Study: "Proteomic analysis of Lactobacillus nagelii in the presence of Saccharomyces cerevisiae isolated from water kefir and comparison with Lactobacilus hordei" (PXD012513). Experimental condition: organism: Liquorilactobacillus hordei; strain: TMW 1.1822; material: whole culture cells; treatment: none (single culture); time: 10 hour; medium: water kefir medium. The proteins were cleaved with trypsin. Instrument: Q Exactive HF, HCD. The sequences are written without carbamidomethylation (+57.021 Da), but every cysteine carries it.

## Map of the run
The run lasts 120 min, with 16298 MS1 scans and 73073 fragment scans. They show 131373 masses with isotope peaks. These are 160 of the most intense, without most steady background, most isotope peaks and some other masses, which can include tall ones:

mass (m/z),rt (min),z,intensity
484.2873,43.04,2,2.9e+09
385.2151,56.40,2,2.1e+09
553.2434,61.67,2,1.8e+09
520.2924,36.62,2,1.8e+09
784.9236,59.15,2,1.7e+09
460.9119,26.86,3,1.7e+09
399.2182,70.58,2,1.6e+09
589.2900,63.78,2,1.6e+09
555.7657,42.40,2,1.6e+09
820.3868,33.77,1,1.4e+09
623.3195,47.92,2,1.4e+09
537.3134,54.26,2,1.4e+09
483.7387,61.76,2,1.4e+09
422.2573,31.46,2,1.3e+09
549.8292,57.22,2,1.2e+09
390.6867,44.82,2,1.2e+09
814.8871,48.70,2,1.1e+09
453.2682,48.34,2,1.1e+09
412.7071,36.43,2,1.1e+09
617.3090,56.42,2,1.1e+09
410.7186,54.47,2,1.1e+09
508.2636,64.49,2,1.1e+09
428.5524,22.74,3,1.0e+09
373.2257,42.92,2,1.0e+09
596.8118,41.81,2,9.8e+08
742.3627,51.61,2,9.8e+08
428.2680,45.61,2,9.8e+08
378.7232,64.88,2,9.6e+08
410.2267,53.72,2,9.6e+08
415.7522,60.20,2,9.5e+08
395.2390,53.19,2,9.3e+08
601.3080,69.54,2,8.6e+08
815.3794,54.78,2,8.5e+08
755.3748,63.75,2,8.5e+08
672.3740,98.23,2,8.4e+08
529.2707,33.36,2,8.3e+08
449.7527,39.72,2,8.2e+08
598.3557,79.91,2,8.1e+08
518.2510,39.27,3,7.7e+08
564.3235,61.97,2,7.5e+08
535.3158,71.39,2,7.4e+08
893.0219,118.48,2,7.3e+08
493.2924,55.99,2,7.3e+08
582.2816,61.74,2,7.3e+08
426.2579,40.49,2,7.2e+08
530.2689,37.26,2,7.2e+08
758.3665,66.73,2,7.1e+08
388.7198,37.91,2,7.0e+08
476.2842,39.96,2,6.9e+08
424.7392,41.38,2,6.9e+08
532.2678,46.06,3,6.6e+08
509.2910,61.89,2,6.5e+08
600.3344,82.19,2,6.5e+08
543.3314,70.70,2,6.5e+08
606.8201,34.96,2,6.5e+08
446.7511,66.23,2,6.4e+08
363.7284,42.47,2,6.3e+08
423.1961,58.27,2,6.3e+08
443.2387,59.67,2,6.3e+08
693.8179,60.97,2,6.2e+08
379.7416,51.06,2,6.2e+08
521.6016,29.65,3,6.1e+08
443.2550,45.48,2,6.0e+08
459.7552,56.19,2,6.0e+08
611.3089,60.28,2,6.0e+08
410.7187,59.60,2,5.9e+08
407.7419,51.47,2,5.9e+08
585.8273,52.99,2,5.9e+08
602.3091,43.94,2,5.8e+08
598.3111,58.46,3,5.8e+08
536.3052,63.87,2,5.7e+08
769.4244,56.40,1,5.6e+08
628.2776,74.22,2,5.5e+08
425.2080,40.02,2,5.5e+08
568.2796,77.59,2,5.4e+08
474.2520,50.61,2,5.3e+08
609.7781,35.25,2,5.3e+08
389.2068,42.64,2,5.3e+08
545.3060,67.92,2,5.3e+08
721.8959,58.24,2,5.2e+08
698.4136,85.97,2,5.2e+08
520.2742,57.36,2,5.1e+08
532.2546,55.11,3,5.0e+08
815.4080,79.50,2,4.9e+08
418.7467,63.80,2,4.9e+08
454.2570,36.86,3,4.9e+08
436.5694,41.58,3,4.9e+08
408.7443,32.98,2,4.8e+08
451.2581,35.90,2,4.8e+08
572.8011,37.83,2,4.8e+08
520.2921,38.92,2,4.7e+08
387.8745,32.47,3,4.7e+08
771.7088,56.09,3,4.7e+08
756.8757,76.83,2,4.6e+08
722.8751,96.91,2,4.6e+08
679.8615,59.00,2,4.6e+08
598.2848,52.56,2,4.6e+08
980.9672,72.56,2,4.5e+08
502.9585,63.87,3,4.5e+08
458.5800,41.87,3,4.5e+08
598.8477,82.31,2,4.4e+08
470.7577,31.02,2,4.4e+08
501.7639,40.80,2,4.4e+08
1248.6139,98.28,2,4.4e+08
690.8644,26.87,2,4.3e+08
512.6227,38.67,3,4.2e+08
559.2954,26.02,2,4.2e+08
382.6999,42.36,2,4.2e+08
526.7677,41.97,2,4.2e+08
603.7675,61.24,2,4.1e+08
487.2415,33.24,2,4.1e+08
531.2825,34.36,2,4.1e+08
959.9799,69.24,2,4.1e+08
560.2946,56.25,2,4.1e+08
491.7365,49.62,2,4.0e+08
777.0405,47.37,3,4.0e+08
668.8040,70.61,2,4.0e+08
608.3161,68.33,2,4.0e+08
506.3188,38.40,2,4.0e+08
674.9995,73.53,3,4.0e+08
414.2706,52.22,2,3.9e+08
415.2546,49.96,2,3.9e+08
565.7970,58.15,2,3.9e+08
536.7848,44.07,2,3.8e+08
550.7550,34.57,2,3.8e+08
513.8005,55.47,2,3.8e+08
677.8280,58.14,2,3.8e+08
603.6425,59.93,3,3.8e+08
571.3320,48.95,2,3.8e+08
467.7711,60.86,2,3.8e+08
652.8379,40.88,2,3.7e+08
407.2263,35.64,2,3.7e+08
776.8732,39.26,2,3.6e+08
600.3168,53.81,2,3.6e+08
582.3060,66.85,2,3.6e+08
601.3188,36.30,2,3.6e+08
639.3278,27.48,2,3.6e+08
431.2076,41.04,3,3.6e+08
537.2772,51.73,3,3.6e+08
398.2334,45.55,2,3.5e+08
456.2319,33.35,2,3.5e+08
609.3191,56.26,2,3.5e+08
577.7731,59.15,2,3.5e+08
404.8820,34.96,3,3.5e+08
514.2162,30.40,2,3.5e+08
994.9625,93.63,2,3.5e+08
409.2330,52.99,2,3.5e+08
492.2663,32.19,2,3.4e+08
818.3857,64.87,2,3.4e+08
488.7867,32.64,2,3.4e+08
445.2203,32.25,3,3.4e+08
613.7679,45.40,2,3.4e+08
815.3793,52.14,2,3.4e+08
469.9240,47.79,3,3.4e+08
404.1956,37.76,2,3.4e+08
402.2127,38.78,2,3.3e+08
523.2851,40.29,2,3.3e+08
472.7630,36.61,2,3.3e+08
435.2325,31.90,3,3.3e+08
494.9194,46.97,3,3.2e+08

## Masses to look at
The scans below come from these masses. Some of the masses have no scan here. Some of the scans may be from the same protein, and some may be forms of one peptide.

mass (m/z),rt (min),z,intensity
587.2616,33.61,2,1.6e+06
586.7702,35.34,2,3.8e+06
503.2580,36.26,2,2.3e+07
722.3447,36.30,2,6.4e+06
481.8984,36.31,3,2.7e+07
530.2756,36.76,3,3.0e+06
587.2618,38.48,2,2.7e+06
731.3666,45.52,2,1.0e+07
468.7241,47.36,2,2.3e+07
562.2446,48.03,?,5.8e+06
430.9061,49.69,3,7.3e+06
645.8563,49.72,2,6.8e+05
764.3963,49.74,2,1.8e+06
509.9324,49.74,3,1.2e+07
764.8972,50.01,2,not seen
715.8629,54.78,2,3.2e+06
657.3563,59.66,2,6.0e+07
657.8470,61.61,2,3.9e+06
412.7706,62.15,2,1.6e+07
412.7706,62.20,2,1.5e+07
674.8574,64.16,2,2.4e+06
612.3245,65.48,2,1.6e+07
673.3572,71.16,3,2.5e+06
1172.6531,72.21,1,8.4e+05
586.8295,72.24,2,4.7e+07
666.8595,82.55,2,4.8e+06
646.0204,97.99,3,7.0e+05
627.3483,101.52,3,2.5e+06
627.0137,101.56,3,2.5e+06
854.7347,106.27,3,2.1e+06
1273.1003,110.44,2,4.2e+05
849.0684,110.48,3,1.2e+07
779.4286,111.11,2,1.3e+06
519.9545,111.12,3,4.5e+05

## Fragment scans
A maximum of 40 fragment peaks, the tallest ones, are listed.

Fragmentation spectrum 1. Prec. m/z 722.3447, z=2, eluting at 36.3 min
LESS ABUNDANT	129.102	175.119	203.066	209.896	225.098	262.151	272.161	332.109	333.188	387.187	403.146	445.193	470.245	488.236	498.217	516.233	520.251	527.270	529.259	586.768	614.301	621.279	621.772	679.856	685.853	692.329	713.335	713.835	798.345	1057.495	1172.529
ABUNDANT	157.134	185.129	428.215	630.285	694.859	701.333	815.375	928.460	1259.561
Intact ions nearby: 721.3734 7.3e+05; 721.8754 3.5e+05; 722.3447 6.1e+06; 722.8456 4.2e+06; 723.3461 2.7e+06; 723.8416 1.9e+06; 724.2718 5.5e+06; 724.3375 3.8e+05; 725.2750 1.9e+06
Labelled peaks: y1+ +R at 175.119, y2+ +S at 262.151, y3+ +A at 333.188, y4+ +H at 470.245, y5+ +G at 527.270, y6+ +S at 614.301, y7+ +S at 701.333, y8+ +N at 815.375, y9+ +L at 928.460, y10+ +E at 1057.495, y10++ at 529.259, y11+ +D at 1172.529, y11++ at 586.768, y12+ +S at 1259.561, y12++ at 630.285, b2+ +AI at 185.129, b3+ +S at 272.161, b4+ +D at 387.187, b5+ +E at 516.233, y8-NH3+ at 798.345, y10-H2O++ at 520.251, y12-H2O++ at 621.279, y12-NH3++ at 621.772, b5-H2O+ at 498.217, a2+ at 157.134, a5+ at 488.236, p-H2O++ at 713.335, p-NH3++ at 713.835, int. SD at 203.066, int. SDE at 332.109, int. ISDE at 445.193
Proposed sequence: AISDELNSSGHASR
Assignment confidence: high
Protein: Ribonuclease J (rnj, A0A3Q8CYS2, Liquorilactobacillus hordei)

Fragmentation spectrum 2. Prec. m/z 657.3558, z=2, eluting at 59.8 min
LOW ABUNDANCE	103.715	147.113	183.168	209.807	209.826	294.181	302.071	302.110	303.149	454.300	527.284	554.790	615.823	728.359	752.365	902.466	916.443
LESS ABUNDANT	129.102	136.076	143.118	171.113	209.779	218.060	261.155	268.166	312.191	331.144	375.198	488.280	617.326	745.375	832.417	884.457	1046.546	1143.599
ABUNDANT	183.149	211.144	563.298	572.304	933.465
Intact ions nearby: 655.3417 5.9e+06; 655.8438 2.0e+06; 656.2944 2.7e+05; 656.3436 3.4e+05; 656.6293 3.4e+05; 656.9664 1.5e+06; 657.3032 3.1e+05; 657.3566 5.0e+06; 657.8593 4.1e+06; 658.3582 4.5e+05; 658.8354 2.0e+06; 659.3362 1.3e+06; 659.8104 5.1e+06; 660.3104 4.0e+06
Labelled peaks: y1+ +K at 147.113, y2+ +N at 261.155, y3+ +N at 375.198, y4+ +L at 488.280, y5+ +E at 617.326, y7+ +SQ at 832.417, y8+ +T at 933.465, y9+ +L at 1046.546, y10+ +P at 1143.599, y10++ at 572.304, b2+ +GL at 171.113, b3+ +P at 268.166, y1-H2O+ at 129.102, y6-NH3+ at 728.359, y8-NH3+ at 916.443, y10-H2O++ at 563.298, a2+ at 143.118, int. LP-CO at 183.149, int. LP at 211.144, int. PLT-H2O at 294.181, int. PLT at 312.191, int. PLTSQ at 527.284
Proposed sequence: GLPLTSQELNNK
Assignment confidence: high
Protein: Oligopeptidase F (BSQ49_03275, A0A3Q8C8Z4, Liquorilactobacillus hordei)

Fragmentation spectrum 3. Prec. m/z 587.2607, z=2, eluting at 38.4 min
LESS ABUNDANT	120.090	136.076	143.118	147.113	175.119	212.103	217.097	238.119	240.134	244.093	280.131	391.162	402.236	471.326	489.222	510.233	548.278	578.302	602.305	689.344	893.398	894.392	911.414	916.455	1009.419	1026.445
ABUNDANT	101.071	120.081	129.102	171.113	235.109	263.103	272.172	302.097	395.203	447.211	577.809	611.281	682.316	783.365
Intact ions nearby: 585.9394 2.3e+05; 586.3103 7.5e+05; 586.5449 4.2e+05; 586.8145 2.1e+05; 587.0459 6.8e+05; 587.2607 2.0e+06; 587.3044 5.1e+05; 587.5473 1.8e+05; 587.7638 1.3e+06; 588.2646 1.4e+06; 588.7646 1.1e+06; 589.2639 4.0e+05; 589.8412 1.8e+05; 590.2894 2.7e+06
Labelled peaks: y1+ +R at 175.119, y3+ +GY at 395.203, y4+ +N(+0.98) at 510.233, y5+ +T at 611.281, y6+ +A at 682.316, y7+ +T at 783.365, y8+ +Q at 911.414, y9+ +D at 1026.445, b2+ +FD at 263.103, b3+ +Q at 391.162, y8-H2O+ at 893.398, y8-NH3+ at 894.392, y8-H2O++ at 447.211, y9-NH3+ at 1009.419, a2+ at 235.109, int. DQ at 244.093, imm. Q at 101.071, imm. F at 120.081, imm. Y at 136.076
Proposed sequence: FDQTATN(+0.98)GYR
Assignment confidence: high
Protein: Ribonuclease J (rnj, A0A3Q8CYS2, Liquorilactobacillus hordei)

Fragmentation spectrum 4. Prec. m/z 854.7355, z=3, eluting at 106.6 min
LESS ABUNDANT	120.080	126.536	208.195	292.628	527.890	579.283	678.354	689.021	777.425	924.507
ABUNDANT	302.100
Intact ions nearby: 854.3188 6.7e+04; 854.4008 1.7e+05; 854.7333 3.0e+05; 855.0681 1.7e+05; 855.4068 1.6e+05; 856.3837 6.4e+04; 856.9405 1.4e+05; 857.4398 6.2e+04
Labelled peaks: y4+ at 579.283, y5+ +V at 678.354, y6+ +V at 777.425, y7+ +F at 924.507, int. DDA at 302.100, imm. F at 120.080
Proposed sequence: EAGVDM(+15.99)TKPDYLDDAFVVFEQR picked at isotope +1
Assignment confidence: low
Protein: Oligopeptidase F (BSQ49_03275, A0A3Q8C8Z4, Liquorilactobacillus hordei), if the peptide is right

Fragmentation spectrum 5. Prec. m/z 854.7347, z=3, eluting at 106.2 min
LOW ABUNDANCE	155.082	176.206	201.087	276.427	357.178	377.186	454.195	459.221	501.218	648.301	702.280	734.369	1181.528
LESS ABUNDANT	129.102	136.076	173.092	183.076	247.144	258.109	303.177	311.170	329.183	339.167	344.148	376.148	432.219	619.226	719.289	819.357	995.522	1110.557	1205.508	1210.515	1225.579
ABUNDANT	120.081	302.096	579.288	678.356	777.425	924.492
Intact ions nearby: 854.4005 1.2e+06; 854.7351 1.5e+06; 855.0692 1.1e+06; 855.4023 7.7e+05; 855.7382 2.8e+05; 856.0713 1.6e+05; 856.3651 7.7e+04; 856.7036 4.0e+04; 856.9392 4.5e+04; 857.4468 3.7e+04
Labelled peaks: y2+ +QR at 303.177, y3+ +E at 432.219, y4+ +F at 579.288, y5+ +V at 678.356, y6+ +V at 777.425, y7+ +F at 924.492, y8+ +A at 995.522, y9+ +D at 1110.557, y10+ +D at 1225.579, b2+ +EA at 201.087, b3+ +G at 258.109, b4+ +V at 357.178, b15++ at 819.357, b2-H2O+ at 183.076, b4-H2O+ at 339.167, b5-H2O+ at 454.195, b7-H2O+ at 702.280, b11-H2O+ at 1205.508, a2+ at 173.092, a4+ at 329.183, int. FV at 247.144, int. DDA at 302.096, int. LDD at 344.148, int. PDY at 376.148, int. M(+15.99)TK at 377.186, int. PDYLDD at 719.289, imm. F at 120.081, imm. Y at 136.076
Proposed sequence: EAGVDM(+15.99)TKPDYLDDAFVVFEQR picked at isotope +1
Assignment confidence: high
Protein: Oligopeptidase F (BSQ49_03275, A0A3Q8C8Z4, Liquorilactobacillus hordei)

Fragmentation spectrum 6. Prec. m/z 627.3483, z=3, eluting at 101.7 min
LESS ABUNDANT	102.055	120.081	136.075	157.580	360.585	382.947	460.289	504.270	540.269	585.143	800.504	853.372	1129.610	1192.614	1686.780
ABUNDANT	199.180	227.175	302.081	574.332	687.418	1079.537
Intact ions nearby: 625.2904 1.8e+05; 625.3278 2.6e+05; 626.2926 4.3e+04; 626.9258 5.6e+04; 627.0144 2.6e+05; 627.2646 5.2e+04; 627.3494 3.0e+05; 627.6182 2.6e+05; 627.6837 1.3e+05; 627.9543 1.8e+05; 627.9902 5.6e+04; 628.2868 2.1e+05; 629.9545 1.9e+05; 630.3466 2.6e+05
Labelled peaks: y4+ at 460.289, y5+ +N at 574.332, y6+ +I at 687.418, y7+ +I at 800.504, y10+ +AEE at 1129.610, b2+ +II at 227.175, b10+ at 1079.537, b10++ at 540.269, b11+ +I at 1192.614, a2+ at 199.180, imm. E at 102.055
Proposed sequence: IILTGHDAEEIINTALR picked at isotope +1
Assignment confidence: fairly high
Protein: Ribonuclease J (rnj, A0A3Q8CYS2, Liquorilactobacillus hordei)

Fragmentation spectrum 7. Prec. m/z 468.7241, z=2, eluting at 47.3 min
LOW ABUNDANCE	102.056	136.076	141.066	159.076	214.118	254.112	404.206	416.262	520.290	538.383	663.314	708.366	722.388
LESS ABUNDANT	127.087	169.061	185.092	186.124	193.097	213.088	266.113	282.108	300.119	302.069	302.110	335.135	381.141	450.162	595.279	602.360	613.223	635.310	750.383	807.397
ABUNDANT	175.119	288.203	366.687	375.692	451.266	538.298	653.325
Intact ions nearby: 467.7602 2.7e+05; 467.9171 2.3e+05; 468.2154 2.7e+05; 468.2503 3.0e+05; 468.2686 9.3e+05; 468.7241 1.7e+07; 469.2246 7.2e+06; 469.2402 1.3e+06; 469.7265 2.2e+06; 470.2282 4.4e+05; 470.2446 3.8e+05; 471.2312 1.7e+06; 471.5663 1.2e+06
Labelled peaks: y1+ +R at 175.119, y2+ +L at 288.203, y3+ +Y at 451.266, y4+ +S at 538.298, y5+ +D at 653.325, y6+ +P at 750.383, y6++ at 375.692, y7+ +G at 807.397, y7++ at 404.206, y4-H2O+ at 520.290, y5-H2O+ at 635.310, y6-H2O++ at 366.687, b2-H2O+ at 169.061, b3-H2O+ at 266.113, b4-H2O+ at 381.141, a1+ at 102.056, a2+ at 159.076, int. PD-CO at 185.092, int. PD at 213.088, int. PDS-H2O at 282.108, int. PDS at 300.119, imm. Y at 136.076
Proposed sequence: EGPDSYLR
Assignment confidence: high
Protein: Oligopeptidase F (BSQ49_03275, A0A3Q8C8Z4, Liquorilactobacillus hordei)

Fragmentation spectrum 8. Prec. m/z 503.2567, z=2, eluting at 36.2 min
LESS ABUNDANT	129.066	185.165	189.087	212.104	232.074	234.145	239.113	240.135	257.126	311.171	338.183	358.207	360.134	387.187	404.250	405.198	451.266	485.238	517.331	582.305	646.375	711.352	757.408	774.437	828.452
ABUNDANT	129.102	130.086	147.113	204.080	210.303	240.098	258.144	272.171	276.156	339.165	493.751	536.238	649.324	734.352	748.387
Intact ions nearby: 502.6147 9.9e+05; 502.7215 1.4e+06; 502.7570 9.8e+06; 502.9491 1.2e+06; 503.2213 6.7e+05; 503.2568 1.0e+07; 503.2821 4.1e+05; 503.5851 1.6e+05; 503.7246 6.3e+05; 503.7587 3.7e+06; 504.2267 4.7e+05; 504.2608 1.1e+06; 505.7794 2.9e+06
Labelled peaks: y1+ +K at 147.113, y2+ +S at 234.145, y4+ +GI at 404.250, y5+ +I at 517.331, y6+ +E at 646.375, y7+ +Q at 774.437, b2+ +CA at 232.074, b3+ +Q at 360.134, y1-H2O+ at 129.102, y1-NH3+ at 130.086, y7-NH3+ at 757.408, y8-NH3+ at 828.452, a2+ at 204.080, int. GIS-H2O at 240.135, int. GIS at 258.144
Proposed sequence: CAQEIGISK
Assignment confidence: high
Protein: Ribonuclease J (rnj, A0A3Q8CYS2, Liquorilactobacillus hordei)
Likely co-fragmented peptide: QQVIMEEK (2+, m/z 502.76): b2+ at 257.126, y2+ at 276.156, y3+ at 405.198, y4+ at 536.238, y5+ at 649.324, y6+ at 748.387

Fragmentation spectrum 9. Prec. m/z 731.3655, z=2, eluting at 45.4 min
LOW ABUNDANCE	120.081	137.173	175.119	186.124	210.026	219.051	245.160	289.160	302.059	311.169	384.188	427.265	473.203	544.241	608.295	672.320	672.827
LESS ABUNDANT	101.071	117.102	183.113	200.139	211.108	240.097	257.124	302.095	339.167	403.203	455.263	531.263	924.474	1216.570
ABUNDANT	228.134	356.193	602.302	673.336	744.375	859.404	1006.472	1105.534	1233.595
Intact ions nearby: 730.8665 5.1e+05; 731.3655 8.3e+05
Labelled peaks: y1+ +R at 175.119, y2+ +N at 289.160, y3+ +N at 403.203, y4+ +Q at 531.263, y5+ +A at 602.302, y6+ +A at 673.336, y7+ +A at 744.375, y8+ +D at 859.404, y9+ +F at 1006.472, y10+ +V at 1105.534, y11+ +Q at 1233.595, b2+ +VQ at 228.134, b3+ +Q at 356.193, b4+ +V at 455.263, y11-NH3+ at 1216.570, y11-H2O++ at 608.295, y12-H2O++ at 672.320, y12-NH3++ at 672.827, b2-NH3+ at 211.108, b3-NH3+ at 339.167, a2+ at 200.139, a4+ at 427.265, int. QQ at 257.124, imm. Q at 101.071, imm. F at 120.081
Proposed sequence: VQQVFDAAAQNNR picked at isotope +1
Assignment confidence: high
Protein: Ribonuclease J (rnj, A0A3Q8CYS2, Liquorilactobacillus hordei)

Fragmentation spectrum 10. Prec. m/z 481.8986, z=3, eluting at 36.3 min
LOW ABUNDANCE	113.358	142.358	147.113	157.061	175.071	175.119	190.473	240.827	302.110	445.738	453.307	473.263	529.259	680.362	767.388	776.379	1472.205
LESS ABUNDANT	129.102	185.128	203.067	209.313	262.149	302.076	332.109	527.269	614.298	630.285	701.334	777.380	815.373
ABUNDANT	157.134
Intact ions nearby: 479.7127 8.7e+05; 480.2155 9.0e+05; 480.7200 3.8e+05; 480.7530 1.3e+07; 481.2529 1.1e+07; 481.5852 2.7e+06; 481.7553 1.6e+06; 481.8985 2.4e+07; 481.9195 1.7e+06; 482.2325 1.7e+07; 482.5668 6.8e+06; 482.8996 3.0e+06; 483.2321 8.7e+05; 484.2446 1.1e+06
Same neutral mass as scan 1, in a different charge state and at about the same time. Shared peaks include scan 1's y1+, y2+, y5+, y6+, y7+, y8+, y10++ and y12++.
Labelled peaks: y1+ +R at 175.119, y2+ +S at 262.149, y5+ +GHA at 527.269, y6+ +S at 614.298, y7+ +S at 701.334, y8+ +N at 815.373, y10++ +EL at 529.259, y12++ +SD at 630.285, b2+ +AI at 185.128, a2+ at 157.134, int. SS-H2O at 157.061, int. SS at 175.071, int. SD at 203.067, int. SDE at 332.109
Proposed sequence: AISDELNSSGHASR
Assignment confidence: high
Protein: Ribonuclease J (rnj, A0A3Q8CYS2, Liquorilactobacillus hordei)

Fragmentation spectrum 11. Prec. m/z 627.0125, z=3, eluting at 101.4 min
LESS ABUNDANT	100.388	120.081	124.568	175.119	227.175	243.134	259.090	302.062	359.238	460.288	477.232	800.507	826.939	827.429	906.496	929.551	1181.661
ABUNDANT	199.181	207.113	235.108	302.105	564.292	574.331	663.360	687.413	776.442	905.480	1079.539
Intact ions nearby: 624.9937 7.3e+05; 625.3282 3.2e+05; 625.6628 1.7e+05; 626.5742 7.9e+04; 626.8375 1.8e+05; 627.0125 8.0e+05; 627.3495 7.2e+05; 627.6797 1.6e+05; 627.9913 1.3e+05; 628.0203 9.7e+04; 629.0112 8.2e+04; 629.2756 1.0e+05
Labelled peaks: y1+ +R at 175.119, y3+ +AL at 359.238, y4+ +T at 460.288, y5+ +N at 574.331, y6+ +I at 687.413, y7+ +I at 800.507, y8+ +E at 929.551, y15++ at 826.939, b2+ +II at 227.175, b10+ at 1079.539, a2+ at 199.181, int. EI at 243.134
Proposed sequence: IILTGHDAEEIINTALR
Assignment confidence: high
Protein: Ribonuclease J (rnj, A0A3Q8CYS2, Liquorilactobacillus hordei)

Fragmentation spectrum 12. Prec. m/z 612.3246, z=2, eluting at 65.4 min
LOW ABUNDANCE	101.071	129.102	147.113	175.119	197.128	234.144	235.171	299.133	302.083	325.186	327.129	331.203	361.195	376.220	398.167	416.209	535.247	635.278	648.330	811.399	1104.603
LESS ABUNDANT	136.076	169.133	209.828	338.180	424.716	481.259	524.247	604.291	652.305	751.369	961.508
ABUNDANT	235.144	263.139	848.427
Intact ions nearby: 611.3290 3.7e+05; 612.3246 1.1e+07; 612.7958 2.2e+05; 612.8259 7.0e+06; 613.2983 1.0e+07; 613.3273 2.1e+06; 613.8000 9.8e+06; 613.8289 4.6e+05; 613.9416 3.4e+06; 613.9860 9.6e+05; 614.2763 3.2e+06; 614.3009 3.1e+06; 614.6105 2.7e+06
Labelled peaks: y1+ +R at 175.119, y2+ +Y at 338.180, y4+ +GE at 524.247, y5+ +Q at 652.305, y6+ +V at 751.369, y7+ +P at 848.427, y7++ at 424.716, y8+ +I at 961.508, y8++ at 481.259, b2+ +YV at 263.139, b3+ +I at 376.220, y5-NH3+ at 635.278, a2+ at 235.144, int. PV-CO at 169.133, int. PV at 197.128, int. PVQ at 325.186, imm. Q at 101.071, imm. Y at 136.076
Proposed sequence: YVIPVQGEYR
Assignment confidence: high
Protein: Ribonuclease J (rnj, A0A3Q8CYS2, Liquorilactobacillus hordei)

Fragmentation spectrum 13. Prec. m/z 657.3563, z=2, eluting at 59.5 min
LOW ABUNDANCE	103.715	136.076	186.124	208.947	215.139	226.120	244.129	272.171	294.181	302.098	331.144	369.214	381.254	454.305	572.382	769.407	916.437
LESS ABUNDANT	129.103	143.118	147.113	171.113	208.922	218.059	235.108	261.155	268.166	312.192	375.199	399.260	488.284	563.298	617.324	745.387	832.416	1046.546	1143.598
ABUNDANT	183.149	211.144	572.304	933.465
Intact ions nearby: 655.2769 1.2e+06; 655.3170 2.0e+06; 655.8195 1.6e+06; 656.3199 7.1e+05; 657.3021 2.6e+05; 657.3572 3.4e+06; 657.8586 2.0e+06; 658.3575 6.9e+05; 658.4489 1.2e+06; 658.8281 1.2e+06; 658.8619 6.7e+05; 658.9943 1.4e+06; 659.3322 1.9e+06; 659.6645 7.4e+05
Same precursor as scan 2 and at about the same time. The peaks in common include that scan's y3+, y4+, y5+, y7+, y8+, y9+, y10+ and y10++.
Labelled peaks: y1+ +K at 147.113, y2+ +N at 261.155, y3+ +N at 375.199, y4+ +L at 488.284, y5+ +E at 617.324, y6+ +Q at 745.387, y7+ +S at 832.416, y8+ +T at 933.465, y9+ +L at 1046.546, y10+ +P at 1143.598, y10++ at 572.304, b2+ +GL at 171.113, b3+ +P at 268.166, b4+ +L at 381.254, y1-H2O+ at 129.103, y2-NH3+ at 244.129, y8-NH3+ at 916.437, y10-H2O++ at 563.298, a2+ at 143.118, int. LP-CO at 183.149, int. LP at 211.144, int. LT at 215.139, int. PLT-H2O at 294.181, int. PLT at 312.192
Proposed sequence: GLPLTSQELNNK
Assignment confidence: high
Protein: Oligopeptidase F (BSQ49_03275, A0A3Q8C8Z4, Liquorilactobacillus hordei)

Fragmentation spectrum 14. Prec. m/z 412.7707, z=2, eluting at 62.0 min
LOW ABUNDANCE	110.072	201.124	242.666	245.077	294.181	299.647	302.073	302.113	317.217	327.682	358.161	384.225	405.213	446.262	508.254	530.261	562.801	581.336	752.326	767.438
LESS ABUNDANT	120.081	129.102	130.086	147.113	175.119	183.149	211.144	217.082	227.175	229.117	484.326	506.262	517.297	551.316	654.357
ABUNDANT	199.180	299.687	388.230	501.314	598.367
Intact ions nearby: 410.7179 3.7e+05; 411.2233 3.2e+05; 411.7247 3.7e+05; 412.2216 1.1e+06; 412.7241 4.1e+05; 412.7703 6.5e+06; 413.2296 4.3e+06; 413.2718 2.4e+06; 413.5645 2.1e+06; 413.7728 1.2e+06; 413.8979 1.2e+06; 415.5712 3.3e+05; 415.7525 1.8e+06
Labelled peaks: y1+ +R at 175.119, y4+ +GGV at 388.230, y5+ +L at 501.314, y6+ +P at 598.367, y6++ at 299.687, b2+ +II at 227.175, y6-NH3+ at 581.336, a2+ at 199.180, int. IP-CO at 183.149, int. IP at 211.144
Proposed sequence: IIPLGGVR
Assignment confidence: high
Protein: Ribonuclease J (rnj, A0A3Q8CYS2, Liquorilactobacillus hordei)
Likely co-fragmented peptide: ILDELHAEGIK (3+, m/z 413.23): y1+ at 147.113, y3+ at 317.217, y4+ at 446.262, y5+ at 517.297, y6+ at 654.357, y7+ at 767.438

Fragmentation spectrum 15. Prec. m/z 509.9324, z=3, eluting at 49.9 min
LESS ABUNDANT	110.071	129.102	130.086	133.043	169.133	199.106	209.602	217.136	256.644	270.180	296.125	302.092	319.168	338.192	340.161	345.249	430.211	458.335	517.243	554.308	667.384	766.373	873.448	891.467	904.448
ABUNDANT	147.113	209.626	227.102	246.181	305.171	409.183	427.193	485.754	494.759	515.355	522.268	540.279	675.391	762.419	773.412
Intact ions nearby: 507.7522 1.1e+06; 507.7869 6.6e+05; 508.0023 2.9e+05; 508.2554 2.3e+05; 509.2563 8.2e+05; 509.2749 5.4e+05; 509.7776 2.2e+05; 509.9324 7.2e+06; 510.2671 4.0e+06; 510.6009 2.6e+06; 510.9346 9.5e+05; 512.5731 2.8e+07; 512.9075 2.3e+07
Labelled peaks: y1+ +K at 147.113, y2+ +V at 246.181, y3+ +V at 345.249, y4+ +I at 458.335, y5+ +G at 515.355, y6+ +C at 675.391, y7+ +S at 762.419, y8+ +E at 891.467, y9++ +P at 494.759, b3+ +TTH at 340.161, b4+ +S at 427.193, b5+ +I at 540.279, b6++ +P at 319.168, b7+ +E at 766.373, y1-H2O+ at 129.102, y1-NH3+ at 130.086, y8-H2O+ at 873.448, y9-H2O++ at 485.754, b4-H2O+ at 409.183, b5-H2O+ at 522.268, int. PE-CO at 199.106, int. PE at 227.102, int. GIV at 270.180, int. CGIV at 430.211, imm. H at 110.071, imm. C(cam) at 133.043
Proposed sequence: TTHSIPESCGIVVK
Assignment confidence: high
Protein: Ribonuclease J (rnj, A0A3Q8CYS2, Liquorilactobacillus hordei)

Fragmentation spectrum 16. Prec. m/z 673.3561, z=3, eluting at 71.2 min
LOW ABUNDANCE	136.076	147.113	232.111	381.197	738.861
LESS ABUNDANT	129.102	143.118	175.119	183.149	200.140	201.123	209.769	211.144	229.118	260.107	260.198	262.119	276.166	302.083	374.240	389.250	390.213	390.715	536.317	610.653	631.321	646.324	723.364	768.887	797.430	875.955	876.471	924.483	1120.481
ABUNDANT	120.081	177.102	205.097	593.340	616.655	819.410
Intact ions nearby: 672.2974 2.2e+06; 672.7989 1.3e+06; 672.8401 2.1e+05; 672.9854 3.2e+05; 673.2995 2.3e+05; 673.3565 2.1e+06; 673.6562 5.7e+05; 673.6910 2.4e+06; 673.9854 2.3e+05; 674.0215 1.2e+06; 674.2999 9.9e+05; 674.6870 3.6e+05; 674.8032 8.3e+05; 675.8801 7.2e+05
Labelled peaks: y1+ +K at 147.113, y3+ +LN at 374.240, y6+ +YAD at 723.364, y13++ at 768.887, y14++ +T at 819.410, y15++ +L at 875.955, y16++ +P at 924.483, y16+++ at 616.655, y1-H2O+ at 129.102, a2+ at 143.118, imm. Y at 136.076
Proposed sequence: GLPLTSQELNNKYADLNK
Assignment confidence: fairly high
Protein: Oligopeptidase F (BSQ49_03275, A0A3Q8C8Z4, Liquorilactobacillus hordei)

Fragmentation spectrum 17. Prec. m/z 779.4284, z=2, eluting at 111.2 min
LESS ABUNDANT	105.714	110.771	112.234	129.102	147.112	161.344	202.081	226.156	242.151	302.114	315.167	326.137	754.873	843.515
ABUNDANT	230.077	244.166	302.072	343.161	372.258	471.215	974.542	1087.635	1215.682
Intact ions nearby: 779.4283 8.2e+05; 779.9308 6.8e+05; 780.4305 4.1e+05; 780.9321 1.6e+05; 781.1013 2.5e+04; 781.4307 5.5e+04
Labelled peaks: y1+ +K at 147.112, y2+ +P at 244.166, y3+ +K at 372.258, y7+ at 843.515, y8+ +M at 974.542, y9+ +L at 1087.635, y10+ +Q at 1215.682, b2+ +ND at 230.077, b3+ +L at 343.161, b4+ +Q at 471.215, y1-H2O+ at 129.102, y2-H2O+ at 226.156, b3-NH3+ at 326.137, a2+ at 202.081, a3+ at 315.167, int. LQ at 242.151
Proposed sequence: NDLQLMMNLLKPK
Assignment confidence: high
Protein: Ribonuclease J (rnj, A0A3Q8CYS2, Liquorilactobacillus hordei)

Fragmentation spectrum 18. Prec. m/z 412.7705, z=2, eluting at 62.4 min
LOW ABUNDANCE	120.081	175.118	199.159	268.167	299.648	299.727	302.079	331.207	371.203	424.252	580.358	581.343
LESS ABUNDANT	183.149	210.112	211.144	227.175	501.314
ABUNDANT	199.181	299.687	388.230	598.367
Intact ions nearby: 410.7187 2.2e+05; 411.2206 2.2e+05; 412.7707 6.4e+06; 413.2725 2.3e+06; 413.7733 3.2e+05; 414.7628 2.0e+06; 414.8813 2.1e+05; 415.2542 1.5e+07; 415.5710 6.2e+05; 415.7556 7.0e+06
The same precursor as scan 14 and at about the same time. Shared peaks include that scan's b2+, y1+, y4+, y5+, y6+ and y6++.
Labelled peaks: y1+ +R at 175.118, y3+ +GV at 331.207, y4+ +G at 388.230, y5+ +L at 501.314, y6+ +P at 598.367, y6++ at 299.687, b2+ +II at 227.175, y4-NH3+ at 371.203, y6-NH3+ at 581.343, a2+ at 199.181, int. IP-CO at 183.149, int. IP at 211.144, int. PLG at 268.167, int. PLGGV at 424.252
Proposed sequence: IIPLGGVR
Assignment confidence: high
Protein: Ribonuclease J (rnj, A0A3Q8CYS2, Liquorilactobacillus hordei)

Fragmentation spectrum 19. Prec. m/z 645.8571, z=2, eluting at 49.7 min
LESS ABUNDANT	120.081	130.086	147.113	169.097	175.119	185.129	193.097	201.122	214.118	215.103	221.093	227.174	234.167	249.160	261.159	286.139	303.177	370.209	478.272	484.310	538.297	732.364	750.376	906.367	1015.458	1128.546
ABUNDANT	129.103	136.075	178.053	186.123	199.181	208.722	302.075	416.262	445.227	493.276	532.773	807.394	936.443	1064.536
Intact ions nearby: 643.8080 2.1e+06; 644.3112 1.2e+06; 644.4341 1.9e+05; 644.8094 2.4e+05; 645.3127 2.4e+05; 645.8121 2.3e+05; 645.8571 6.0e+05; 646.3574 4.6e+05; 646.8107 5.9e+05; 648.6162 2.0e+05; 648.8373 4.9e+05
Relative to scan 7, the neutral mass is about 354.27 Da heavier. The peaks in common include that scan's y1+, y4+, y6+ and y7+.
Labelled peaks: y1+ +R at 175.119, y4+ +SYL at 538.297, y6+ +PD at 750.376, y7+ +G at 807.394, y8+ +E at 936.443, y9+ +K at 1064.536, y9++ at 532.773, b2+ +II at 227.174, b4+ +KE at 484.310, y6-H2O+ at 732.364, a2+ at 199.181, imm. Y at 136.075
Proposed sequence: IIKEGPDSYLR
Assignment confidence: high
Protein: Oligopeptidase F (BSQ49_03275, A0A3Q8C8Z4, Liquorilactobacillus hordei)

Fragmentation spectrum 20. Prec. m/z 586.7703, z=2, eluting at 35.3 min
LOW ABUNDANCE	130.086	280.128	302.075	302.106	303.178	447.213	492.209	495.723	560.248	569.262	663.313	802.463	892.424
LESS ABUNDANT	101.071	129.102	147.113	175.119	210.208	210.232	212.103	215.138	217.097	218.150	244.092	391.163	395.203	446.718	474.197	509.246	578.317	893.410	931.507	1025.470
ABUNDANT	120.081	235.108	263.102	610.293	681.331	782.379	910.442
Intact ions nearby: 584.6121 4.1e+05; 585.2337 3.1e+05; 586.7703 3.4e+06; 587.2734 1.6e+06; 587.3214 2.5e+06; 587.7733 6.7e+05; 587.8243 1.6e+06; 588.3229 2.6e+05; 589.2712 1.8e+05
Relative to scan 3, this peptide measures about 0.98 Da lighter. Recurring here: scan 3's b2+, b3+, y1+ and y3+. Shifted by that mass: scan 3's y4+ to 509.246, y5+ to 610.293, y6+ to 681.331, y7+ to 782.379, y8+ to 910.442.
Labelled peaks: y1+ +R at 175.119, y3+ +GY at 395.203, y4+ +N at 509.246, y5+ +T at 610.293, y6+ +A at 681.331, y7+ +T at 782.379, y8+ +Q at 910.442, y9+ +D at 1025.470, b2+ +FD at 263.102, b3+ +Q at 391.163, b4+ +T at 492.209, y8-H2O+ at 892.424, y8-NH3+ at 893.410, y8-H2O++ at 446.718, y8-NH3++ at 447.213, b4-H2O+ at 474.197, a2+ at 235.108, int. DQ at 244.092, imm. Q at 101.071, imm. F at 120.081
Proposed sequence: FDQTATNGYR
Assignment confidence: high
Protein: Ribonuclease J (rnj, A0A3Q8CYS2, Liquorilactobacillus hordei)

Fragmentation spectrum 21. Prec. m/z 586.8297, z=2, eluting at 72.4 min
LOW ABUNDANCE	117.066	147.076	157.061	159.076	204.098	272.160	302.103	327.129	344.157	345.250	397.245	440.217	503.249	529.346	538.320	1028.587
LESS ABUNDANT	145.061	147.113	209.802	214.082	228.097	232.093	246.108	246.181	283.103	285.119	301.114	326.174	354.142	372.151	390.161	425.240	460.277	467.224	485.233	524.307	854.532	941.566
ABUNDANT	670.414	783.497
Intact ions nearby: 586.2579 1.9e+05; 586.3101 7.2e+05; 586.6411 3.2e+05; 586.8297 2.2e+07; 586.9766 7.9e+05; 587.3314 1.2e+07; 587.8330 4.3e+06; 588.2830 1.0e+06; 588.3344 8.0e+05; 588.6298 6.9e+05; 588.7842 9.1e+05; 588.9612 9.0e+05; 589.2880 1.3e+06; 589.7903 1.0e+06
Labelled peaks: y1+ +K at 147.113, y2+ +V at 246.181, y3+ +V at 345.250, y4+ +D at 460.277, y6+ +PI at 670.414, y7+ +L at 783.497, y8+ +A at 854.532, y9+ +S at 941.566, b2+ +SG at 145.061, b3+ +S at 232.093, b5+ +SA at 390.161, b6+ +L at 503.249, b3-H2O+ at 214.082, b4-H2O+ at 301.114, b5-H2O+ at 372.151, b6-H2O+ at 485.233, a2+ at 117.066, a3+ at 204.098, int. SA at 159.076, int. SSA-H2O at 228.097, int. SSA at 246.108, int. SAL at 272.160, int. PIDV at 425.240, int. PIDVV at 524.307
Proposed sequence: SGSSALPIDVVK
Assignment confidence: high
Protein: Oligopeptidase F (BSQ49_03275, A0A3Q8C8Z4, Liquorilactobacillus hordei)

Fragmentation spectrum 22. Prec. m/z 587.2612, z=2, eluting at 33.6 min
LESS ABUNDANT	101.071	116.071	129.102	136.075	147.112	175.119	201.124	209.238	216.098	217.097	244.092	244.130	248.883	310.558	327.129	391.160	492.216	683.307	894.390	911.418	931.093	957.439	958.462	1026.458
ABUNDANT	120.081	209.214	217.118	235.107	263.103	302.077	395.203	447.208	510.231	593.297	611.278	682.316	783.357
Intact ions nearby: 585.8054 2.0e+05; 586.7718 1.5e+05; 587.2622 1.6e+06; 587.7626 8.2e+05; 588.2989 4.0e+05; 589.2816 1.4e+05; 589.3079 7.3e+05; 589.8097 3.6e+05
Same precursor as scan 3, but 5 min earlier. The peaks in common include scan 3's y1+, y3+, y4+, y5+, y6+, y7+, y8+ and y9+.
Labelled peaks: y1+ +R at 175.119, y3+ +GY at 395.203, y4+ +N(+0.98) at 510.231, y5+ +T at 611.278, y6+ +A at 682.316, y7+ +T at 783.357, y8+ +Q at 911.418, y9+ +D at 1026.458, b2+ +FD at 263.103, b3+ +Q at 391.160, b4+ +T at 492.216, y8-NH3+ at 894.390, y8-H2O++ at 447.208, a2+ at 235.107, int. DQ-CO at 216.098, int. DQ at 244.092, imm. Q at 101.071, imm. F at 120.081, imm. Y at 136.075
Proposed sequence: FDQTATN(+0.98)GYR
Assignment confidence: high
Protein: Ribonuclease J (rnj, A0A3Q8CYS2, Liquorilactobacillus hordei)

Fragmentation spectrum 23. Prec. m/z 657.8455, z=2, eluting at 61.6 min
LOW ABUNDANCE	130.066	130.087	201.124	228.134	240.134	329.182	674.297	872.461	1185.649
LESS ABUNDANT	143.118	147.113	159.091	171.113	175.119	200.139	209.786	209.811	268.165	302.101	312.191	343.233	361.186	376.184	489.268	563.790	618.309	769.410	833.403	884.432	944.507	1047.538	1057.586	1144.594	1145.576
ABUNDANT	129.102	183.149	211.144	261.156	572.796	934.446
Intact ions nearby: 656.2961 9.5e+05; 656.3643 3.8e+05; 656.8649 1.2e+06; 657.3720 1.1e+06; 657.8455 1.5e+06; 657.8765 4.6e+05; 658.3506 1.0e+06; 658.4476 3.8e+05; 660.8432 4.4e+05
Compared with scan 13, the neutral mass is about 0.98 Da heavier. The peaks in common include scan 13's b2+, b3+, y1+ and y2+. Shifted by that mass: that scan's y3+ to 376.184, y4+ to 489.268, y5+ to 618.309, y7+ to 833.403, y8+ to 934.446.
Labelled peaks: y1+ +K at 147.113, y2+ +N at 261.156, y3+ +N(+0.98) at 376.184, y4+ +L at 489.268, y5+ +E at 618.309, y7+ +SQ at 833.403, y8+ +T at 934.446, y9+ +L at 1047.538, y10+ +P at 1144.594, y10++ at 572.796, b2+ +GL at 171.113, b3+ +P at 268.165, y1-H2O+ at 129.102, y1-NH3+ at 130.087, y10-H2O++ at 563.790, a2+ at 143.118, int. LP-CO at 183.149, int. LP at 211.144, int. PLT at 312.191
Proposed sequence: GLPLTSQELN(+0.98)NK
Assignment confidence: fairly high
Other candidates: GLPLTSQELNN(+0.98)K [very low]
Same sequence; the site is what is uncertain.
Protein: Oligopeptidase F (BSQ49_03275, A0A3Q8C8Z4, Liquorilactobacillus hordei)

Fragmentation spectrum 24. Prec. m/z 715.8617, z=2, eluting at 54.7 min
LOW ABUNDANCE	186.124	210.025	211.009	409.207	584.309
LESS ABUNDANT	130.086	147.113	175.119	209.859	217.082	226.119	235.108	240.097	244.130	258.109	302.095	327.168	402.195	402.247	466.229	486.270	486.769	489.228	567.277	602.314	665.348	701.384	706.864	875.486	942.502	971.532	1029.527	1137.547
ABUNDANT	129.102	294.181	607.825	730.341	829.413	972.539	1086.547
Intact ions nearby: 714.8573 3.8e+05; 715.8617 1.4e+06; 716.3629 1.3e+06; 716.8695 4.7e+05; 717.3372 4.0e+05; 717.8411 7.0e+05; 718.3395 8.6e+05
Labelled peaks: y1+ +K at 147.113, y2+ +F at 294.181, y3+ +D at 409.207, y4+ +G at 466.229, y5+ +T at 567.277, y6+ +Y at 730.341, y7+ +V at 829.413, y8+ +I at 942.502, y9+ +S at 1029.527, y10+ +G at 1086.547, y11++ +K at 607.825, b2+ +TD at 217.082, b4+ +KG at 402.195, b5+ +S at 489.228, b6+ +I at 602.314, b7+ +V at 701.384, b11+ at 1137.547, y1-H2O+ at 129.102, y1-NH3+ at 130.086, b3-H2O+ at 327.168, b6-H2O+ at 584.309, p-H2O++ at 706.864, int. KG at 186.124, int. DK at 244.130
Proposed sequence: TDKGSIVYTGDFK
Assignment confidence: high
Protein: Ribonuclease J (rnj, A0A3Q8CYS2, Liquorilactobacillus hordei)

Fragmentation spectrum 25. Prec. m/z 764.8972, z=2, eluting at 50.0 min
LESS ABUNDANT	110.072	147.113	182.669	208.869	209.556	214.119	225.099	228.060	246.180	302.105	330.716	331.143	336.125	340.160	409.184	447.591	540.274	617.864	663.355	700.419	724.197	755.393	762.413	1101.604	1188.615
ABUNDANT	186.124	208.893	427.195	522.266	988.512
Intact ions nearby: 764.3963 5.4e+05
Labelled peaks: y1+ +K at 147.113, y2+ +V at 246.180, y7+ at 762.413, y9+ +PE at 988.512, y10+ +I at 1101.604, y11+ +S at 1188.615, y12++ +H at 663.355, b3+ +TTH at 340.160, b4+ +S at 427.195, b5+ +I at 540.274, b4-H2O+ at 409.184, b5-H2O+ at 522.266, p-H2O++ at 755.393, int. HS at 225.099, int. CGI at 331.143, imm. H at 110.072
Proposed sequence: TTHSIPESCGIVVK picked at isotope +1
Assignment confidence: high
Protein: Ribonuclease J (rnj, A0A3Q8CYS2, Liquorilactobacillus hordei)

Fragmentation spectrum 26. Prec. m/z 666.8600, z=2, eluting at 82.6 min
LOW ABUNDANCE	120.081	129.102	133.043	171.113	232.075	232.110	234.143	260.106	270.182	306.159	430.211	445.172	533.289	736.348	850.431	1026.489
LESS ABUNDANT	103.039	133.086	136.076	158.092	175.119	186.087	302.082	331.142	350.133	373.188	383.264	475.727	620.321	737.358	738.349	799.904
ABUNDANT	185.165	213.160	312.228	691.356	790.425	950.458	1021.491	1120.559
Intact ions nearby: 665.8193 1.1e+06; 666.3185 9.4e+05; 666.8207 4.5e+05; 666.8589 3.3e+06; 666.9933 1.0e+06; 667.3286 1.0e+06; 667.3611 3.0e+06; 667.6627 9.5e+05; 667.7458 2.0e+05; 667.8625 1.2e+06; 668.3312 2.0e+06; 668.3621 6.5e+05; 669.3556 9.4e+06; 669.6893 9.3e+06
Labelled peaks: y1+ +R at 175.119, y2+ +M at 306.159, y4+ +NI at 533.289, y5+ +S at 620.321, y6+ +A at 691.356, y7+ +V at 790.425, y8+ +C at 950.458, y8++ at 475.727, y9+ +A at 1021.491, y10+ +V at 1120.559, b2+ +IV at 213.160, b3+ +V at 312.228, b4+ +A at 383.264, y1-NH3+ at 158.092, a2+ at 185.165, int. VA at 171.113, int. AC at 232.075, int. CV-CO at 232.110, int. CV at 260.106, int. VVA at 270.182, int. VAC at 331.142, int. VVAC at 430.211, imm. C(cam) at 133.043
Proposed sequence: IVVACVASNIMR
Assignment confidence: high
Protein: Ribonuclease J (rnj, A0A3Q8CYS2, Liquorilactobacillus hordei)

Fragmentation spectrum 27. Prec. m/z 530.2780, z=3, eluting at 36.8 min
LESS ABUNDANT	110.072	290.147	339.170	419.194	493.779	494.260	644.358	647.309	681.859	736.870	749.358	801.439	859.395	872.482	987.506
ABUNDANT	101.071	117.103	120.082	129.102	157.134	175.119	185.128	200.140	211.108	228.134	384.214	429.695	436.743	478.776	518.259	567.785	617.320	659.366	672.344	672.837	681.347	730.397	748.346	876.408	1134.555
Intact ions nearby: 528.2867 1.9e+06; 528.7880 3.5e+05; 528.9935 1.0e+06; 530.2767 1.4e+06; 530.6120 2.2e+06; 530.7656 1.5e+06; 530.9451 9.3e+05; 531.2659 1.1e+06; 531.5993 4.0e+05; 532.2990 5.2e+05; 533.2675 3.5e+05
Labelled peaks: y5+ at 659.366, y6+ +A at 730.397, y7+ +A at 801.439, y8+ +A at 872.482, y8++ at 436.743, y9+ +D at 987.506, y9++ at 494.260, y10+ +F at 1134.555, y10++ at 567.785, y11++ +V at 617.320, y12++ +Q at 681.347, b2+ +VQ at 228.134, y1-H2O+ at 129.102, y12-H2O++ at 672.344, y12-NH3++ at 672.837, y13-NH3++ at 736.870, b2-NH3+ at 211.108, b3-NH3+ at 339.170, a2+ at 200.140, imm. Q at 101.071, imm. F at 120.082
Proposed sequence: VQQVFDAAAQNNRK
Assignment confidence: high
Protein: Ribonuclease J (rnj, A0A3Q8CYS2, Liquorilactobacillus hordei)

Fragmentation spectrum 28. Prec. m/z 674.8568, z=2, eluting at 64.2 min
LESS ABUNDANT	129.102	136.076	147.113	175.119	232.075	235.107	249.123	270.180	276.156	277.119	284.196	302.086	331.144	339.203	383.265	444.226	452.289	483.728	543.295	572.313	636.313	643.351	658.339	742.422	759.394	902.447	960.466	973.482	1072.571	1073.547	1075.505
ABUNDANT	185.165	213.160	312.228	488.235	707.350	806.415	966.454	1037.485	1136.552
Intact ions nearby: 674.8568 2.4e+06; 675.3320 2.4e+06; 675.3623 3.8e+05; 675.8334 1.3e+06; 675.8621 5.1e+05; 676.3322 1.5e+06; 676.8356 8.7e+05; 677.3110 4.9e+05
Against scan 26, this peptide measures about 15.99 Da heavier. Recurring here: that scan's b2+, b3+, b4+ and y1+. Moved by the same mass, divided by the ion's charge: that scan's y5+ to 636.313, y6+ to 707.350, y7+ to 806.415, y8+ to 966.454, y8++ to 483.728.
Labelled peaks: y1+ +R at 175.119, y5+ at 636.313, y6+ +A at 707.350, y7+ +V at 806.415, y8+ +C at 966.454, y8++ at 483.728, y9+ +A at 1037.485, y10+ +V at 1136.552, b2+ +IV at 213.160, b3+ +V at 312.228, b4+ +A at 383.265, b5+ +C at 543.295, y5-CH4SO+ at 572.313, y6-CH4SO+ at 643.351, y7-CH4SO+ at 742.422, y8-CH4SO+ at 902.447, y9-CH4SO+ at 973.482, a2+ at 185.165, int. AC at 232.075, int. VVA at 270.180, int. VAC at 331.144
Proposed sequence: IVVACVASNIM(+15.99)R
Assignment confidence: high
Protein: Ribonuclease J (rnj, A0A3Q8CYS2, Liquorilactobacillus hordei)
Likely co-fragmented peptide: EFISNTGLPDEK (2+, m/z 675.33): y1+ at 147.113, y2+ at 276.156, b2+ at 277.119, y4+ at 488.235, y6+ at 658.339, y9+ at 960.466, y10+ at 1073.547

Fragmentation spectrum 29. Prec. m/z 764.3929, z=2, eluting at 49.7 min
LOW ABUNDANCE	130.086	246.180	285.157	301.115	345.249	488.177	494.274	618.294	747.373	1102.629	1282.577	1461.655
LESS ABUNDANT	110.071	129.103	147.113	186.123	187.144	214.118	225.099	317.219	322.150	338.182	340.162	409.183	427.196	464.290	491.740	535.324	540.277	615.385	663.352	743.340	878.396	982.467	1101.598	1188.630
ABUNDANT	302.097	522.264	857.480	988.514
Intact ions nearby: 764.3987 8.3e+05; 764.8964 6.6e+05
Same neutral mass as scan 15, in a different charge state and at about the same time. The peaks in common include that scan's b3+, b4+, b5+, y1+, y2+ and y3+.
Labelled peaks: y1+ +K at 147.113, y2+ +V at 246.180, y3+ +V at 345.249, y9+ at 988.514, y10+ +I at 1101.598, y11+ +S at 1188.630, y12++ +H at 663.352, b3+ +TTH at 340.162, b4+ +S at 427.196, b5+ +I at 540.277, y1-H2O+ at 129.103, y1-NH3+ at 130.086, b3-H2O+ at 322.150, b4-H2O+ at 409.183, b5-H2O+ at 522.264, int. HS at 225.099, int. HSI at 338.182, imm. H at 110.071
Proposed sequence: TTHSIPESCGIVVK
Assignment confidence: high
Protein: Ribonuclease J (rnj, A0A3Q8CYS2, Liquorilactobacillus hordei)

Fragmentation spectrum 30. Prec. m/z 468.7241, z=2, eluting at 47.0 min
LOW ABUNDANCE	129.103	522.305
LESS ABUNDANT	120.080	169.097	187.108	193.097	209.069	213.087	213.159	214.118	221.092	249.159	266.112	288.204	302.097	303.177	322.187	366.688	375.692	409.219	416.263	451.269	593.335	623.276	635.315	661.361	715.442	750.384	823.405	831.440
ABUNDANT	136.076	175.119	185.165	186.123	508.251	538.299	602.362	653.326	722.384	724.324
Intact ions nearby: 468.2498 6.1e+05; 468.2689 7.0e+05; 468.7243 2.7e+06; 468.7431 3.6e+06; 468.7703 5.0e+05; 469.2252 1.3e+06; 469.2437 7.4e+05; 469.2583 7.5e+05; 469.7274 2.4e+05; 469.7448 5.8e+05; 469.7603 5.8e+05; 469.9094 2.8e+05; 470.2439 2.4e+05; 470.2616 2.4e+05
Same precursor as scan 7 and at about the same time. Shared peaks include scan 7's y1+, y2+, y3+, y4+, y5+, y6+ and y6++.
Labelled peaks: y1+ +R at 175.119, y2+ +L at 288.204, y3+ +Y at 451.269, y4+ +S at 538.299, y5+ +D at 653.326, y6+ +P at 750.384, y6++ at 375.692, y5-H2O+ at 635.315, y6-H2O++ at 366.688, b3-H2O+ at 266.112, imm. Y at 136.076
Proposed sequence: EGPDSYLR
Assignment confidence: high
Protein: Oligopeptidase F (BSQ49_03275, A0A3Q8C8Z4, Liquorilactobacillus hordei)

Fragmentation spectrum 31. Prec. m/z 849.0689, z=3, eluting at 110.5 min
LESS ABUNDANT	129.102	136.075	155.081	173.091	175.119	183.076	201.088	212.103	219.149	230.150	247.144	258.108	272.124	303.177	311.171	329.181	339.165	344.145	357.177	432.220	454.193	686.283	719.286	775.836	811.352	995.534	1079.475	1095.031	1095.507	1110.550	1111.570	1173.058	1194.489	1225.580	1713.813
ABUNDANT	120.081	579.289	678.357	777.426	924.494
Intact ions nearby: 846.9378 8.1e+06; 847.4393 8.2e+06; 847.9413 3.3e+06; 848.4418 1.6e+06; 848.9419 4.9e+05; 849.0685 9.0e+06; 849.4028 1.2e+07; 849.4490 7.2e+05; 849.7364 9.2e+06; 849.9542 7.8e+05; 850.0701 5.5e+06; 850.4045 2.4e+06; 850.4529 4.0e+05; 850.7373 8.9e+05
Labelled peaks: y1+ +R at 175.119, y2+ +Q at 303.177, y3+ +E at 432.220, y4+ +F at 579.289, y5+ +V at 678.357, y6+ +V at 777.426, y7+ +F at 924.494, y8+ +A at 995.534, y9+ +D at 1110.550, y10+ +D at 1225.580, y14+ at 1713.813, y20++ at 1173.058, b2+ +EA at 201.088, b3+ +G at 258.108, b4+ +V at 357.177, b14++ at 775.836, b15++ +A at 811.352, b2-H2O+ at 183.076, b4-H2O+ at 339.165, b5-H2O+ at 454.193, b7-H2O+ at 686.283, a2+ at 173.091, a4+ at 329.181, int. FV-CO at 219.149, int. TK at 230.150, int. FV at 247.144, int. GVD at 272.124, int. LDD at 344.145, int. PDYLDD at 719.286, imm. F at 120.081, imm. Y at 136.075
Proposed sequence: EAGVDMTKPDYLDDAFVVFEQR
Assignment confidence: high
Protein: Oligopeptidase F (BSQ49_03275, A0A3Q8C8Z4, Liquorilactobacillus hordei)

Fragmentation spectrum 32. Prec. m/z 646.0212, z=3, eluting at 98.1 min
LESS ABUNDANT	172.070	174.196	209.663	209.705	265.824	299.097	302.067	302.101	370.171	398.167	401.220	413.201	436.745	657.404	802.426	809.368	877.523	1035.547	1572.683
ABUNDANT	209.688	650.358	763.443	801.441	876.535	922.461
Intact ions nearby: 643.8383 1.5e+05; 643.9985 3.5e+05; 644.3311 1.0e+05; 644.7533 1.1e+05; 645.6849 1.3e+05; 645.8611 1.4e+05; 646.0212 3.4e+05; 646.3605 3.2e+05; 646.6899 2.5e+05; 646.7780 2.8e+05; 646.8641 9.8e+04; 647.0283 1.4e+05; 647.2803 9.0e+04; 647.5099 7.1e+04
Labelled peaks: y7+ at 801.441, y7++ at 401.220, b7+ at 809.368, b8+ +L at 922.461, b9+ +L at 1035.547, int. PLSD at 413.201
Proposed sequence: LHLSNDELLVPLSDIEK picked at isotope +1
Assignment confidence: fairly high
Protein: Ribonuclease J (rnj, A0A3Q8CYS2, Liquorilactobacillus hordei)

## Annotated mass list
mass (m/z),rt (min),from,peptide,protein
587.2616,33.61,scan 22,FDQTATN(+0.98)GYR,rnj
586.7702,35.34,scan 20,FDQTATNGYR,rnj
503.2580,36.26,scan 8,CAQEIGISK,rnj
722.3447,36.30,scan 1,AISDELNSSGHASR,rnj
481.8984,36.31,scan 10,AISDELNSSGHASR,rnj
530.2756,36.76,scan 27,VQQVFDAAAQNNRK,rnj
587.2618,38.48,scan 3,FDQTATN(+0.98)GYR,rnj
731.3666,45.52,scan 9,VQQVFDAAAQNNR picked at isotope +1,rnj
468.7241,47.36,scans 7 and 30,EGPDSYLR,Oligopeptidase F (A0A3Q8C8Z4)
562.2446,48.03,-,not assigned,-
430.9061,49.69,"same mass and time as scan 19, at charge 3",IIKEGPDSYLR,Oligopeptidase F (A0A3Q8C8Z4)
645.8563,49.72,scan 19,IIKEGPDSYLR,Oligopeptidase F (A0A3Q8C8Z4)
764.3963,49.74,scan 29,TTHSIPESCGIVVK,rnj
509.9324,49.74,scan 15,TTHSIPESCGIVVK,rnj
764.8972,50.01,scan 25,TTHSIPESCGIVVK picked at isotope +1,rnj
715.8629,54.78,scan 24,TDKGSIVYTGDFK,rnj
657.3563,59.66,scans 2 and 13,GLPLTSQELNNK,Oligopeptidase F (A0A3Q8C8Z4)
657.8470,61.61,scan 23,GLPLTSQELN(+0.98)NK (site uncertain),Oligopeptidase F (A0A3Q8C8Z4)
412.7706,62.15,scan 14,IIPLGGVR,rnj
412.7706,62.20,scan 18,IIPLGGVR,rnj
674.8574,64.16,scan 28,IVVACVASNIM(+15.99)R,rnj
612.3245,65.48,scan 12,YVIPVQGEYR,rnj
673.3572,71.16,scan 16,GLPLTSQELNNKYADLNK,Oligopeptidase F (A0A3Q8C8Z4)
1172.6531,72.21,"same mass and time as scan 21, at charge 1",SGSSALPIDVVK,Oligopeptidase F (A0A3Q8C8Z4)
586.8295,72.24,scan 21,SGSSALPIDVVK,Oligopeptidase F (A0A3Q8C8Z4)
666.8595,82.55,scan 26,IVVACVASNIMR,rnj
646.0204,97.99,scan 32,LHLSNDELLVPLSDIEK picked at isotope +1,rnj
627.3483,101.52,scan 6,IILTGHDAEEIINTALR picked at isotope +1,rnj
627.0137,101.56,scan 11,IILTGHDAEEIINTALR,rnj
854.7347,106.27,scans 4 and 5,EAGVDM(+15.99)TKPDYLDDAFVVFEQR picked at isotope +1,Oligopeptidase F (A0A3Q8C8Z4)
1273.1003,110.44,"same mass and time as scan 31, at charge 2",EAGVDMTKPDYLDDAFVVFEQR,Oligopeptidase F (A0A3Q8C8Z4)
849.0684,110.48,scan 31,EAGVDMTKPDYLDDAFVVFEQR,Oligopeptidase F (A0A3Q8C8Z4)
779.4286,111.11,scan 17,NDLQLMMNLLKPK,rnj
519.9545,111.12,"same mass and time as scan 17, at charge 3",NDLQLMMNLLKPK,rnj

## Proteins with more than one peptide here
- Scans 1, 3, 6, 8, 9, 10, 11, 12, 14, 15, 17, 18, 20, 22, 24, 25, 26, 27, 28, 29 and 32: 13 peptides of Ribonuclease J (rnj, A0A3Q8CYS2, Liquorilactobacillus hordei). These scans cover residues 6-13, 136-172, 223-265, 269-285, 355-391 and 399-407 of its 562 residues.
- Scans 2, 5, 7, 13, 16, 19, 21, 23, 30 and 31: 6 peptides of Oligopeptidase F (BSQ49_03275, A0A3Q8C8Z4, Liquorilactobacillus hordei). These scans cover residues 480-497, 543-553 and 557-590 of its 603 residues. Scan 4 may belong here too.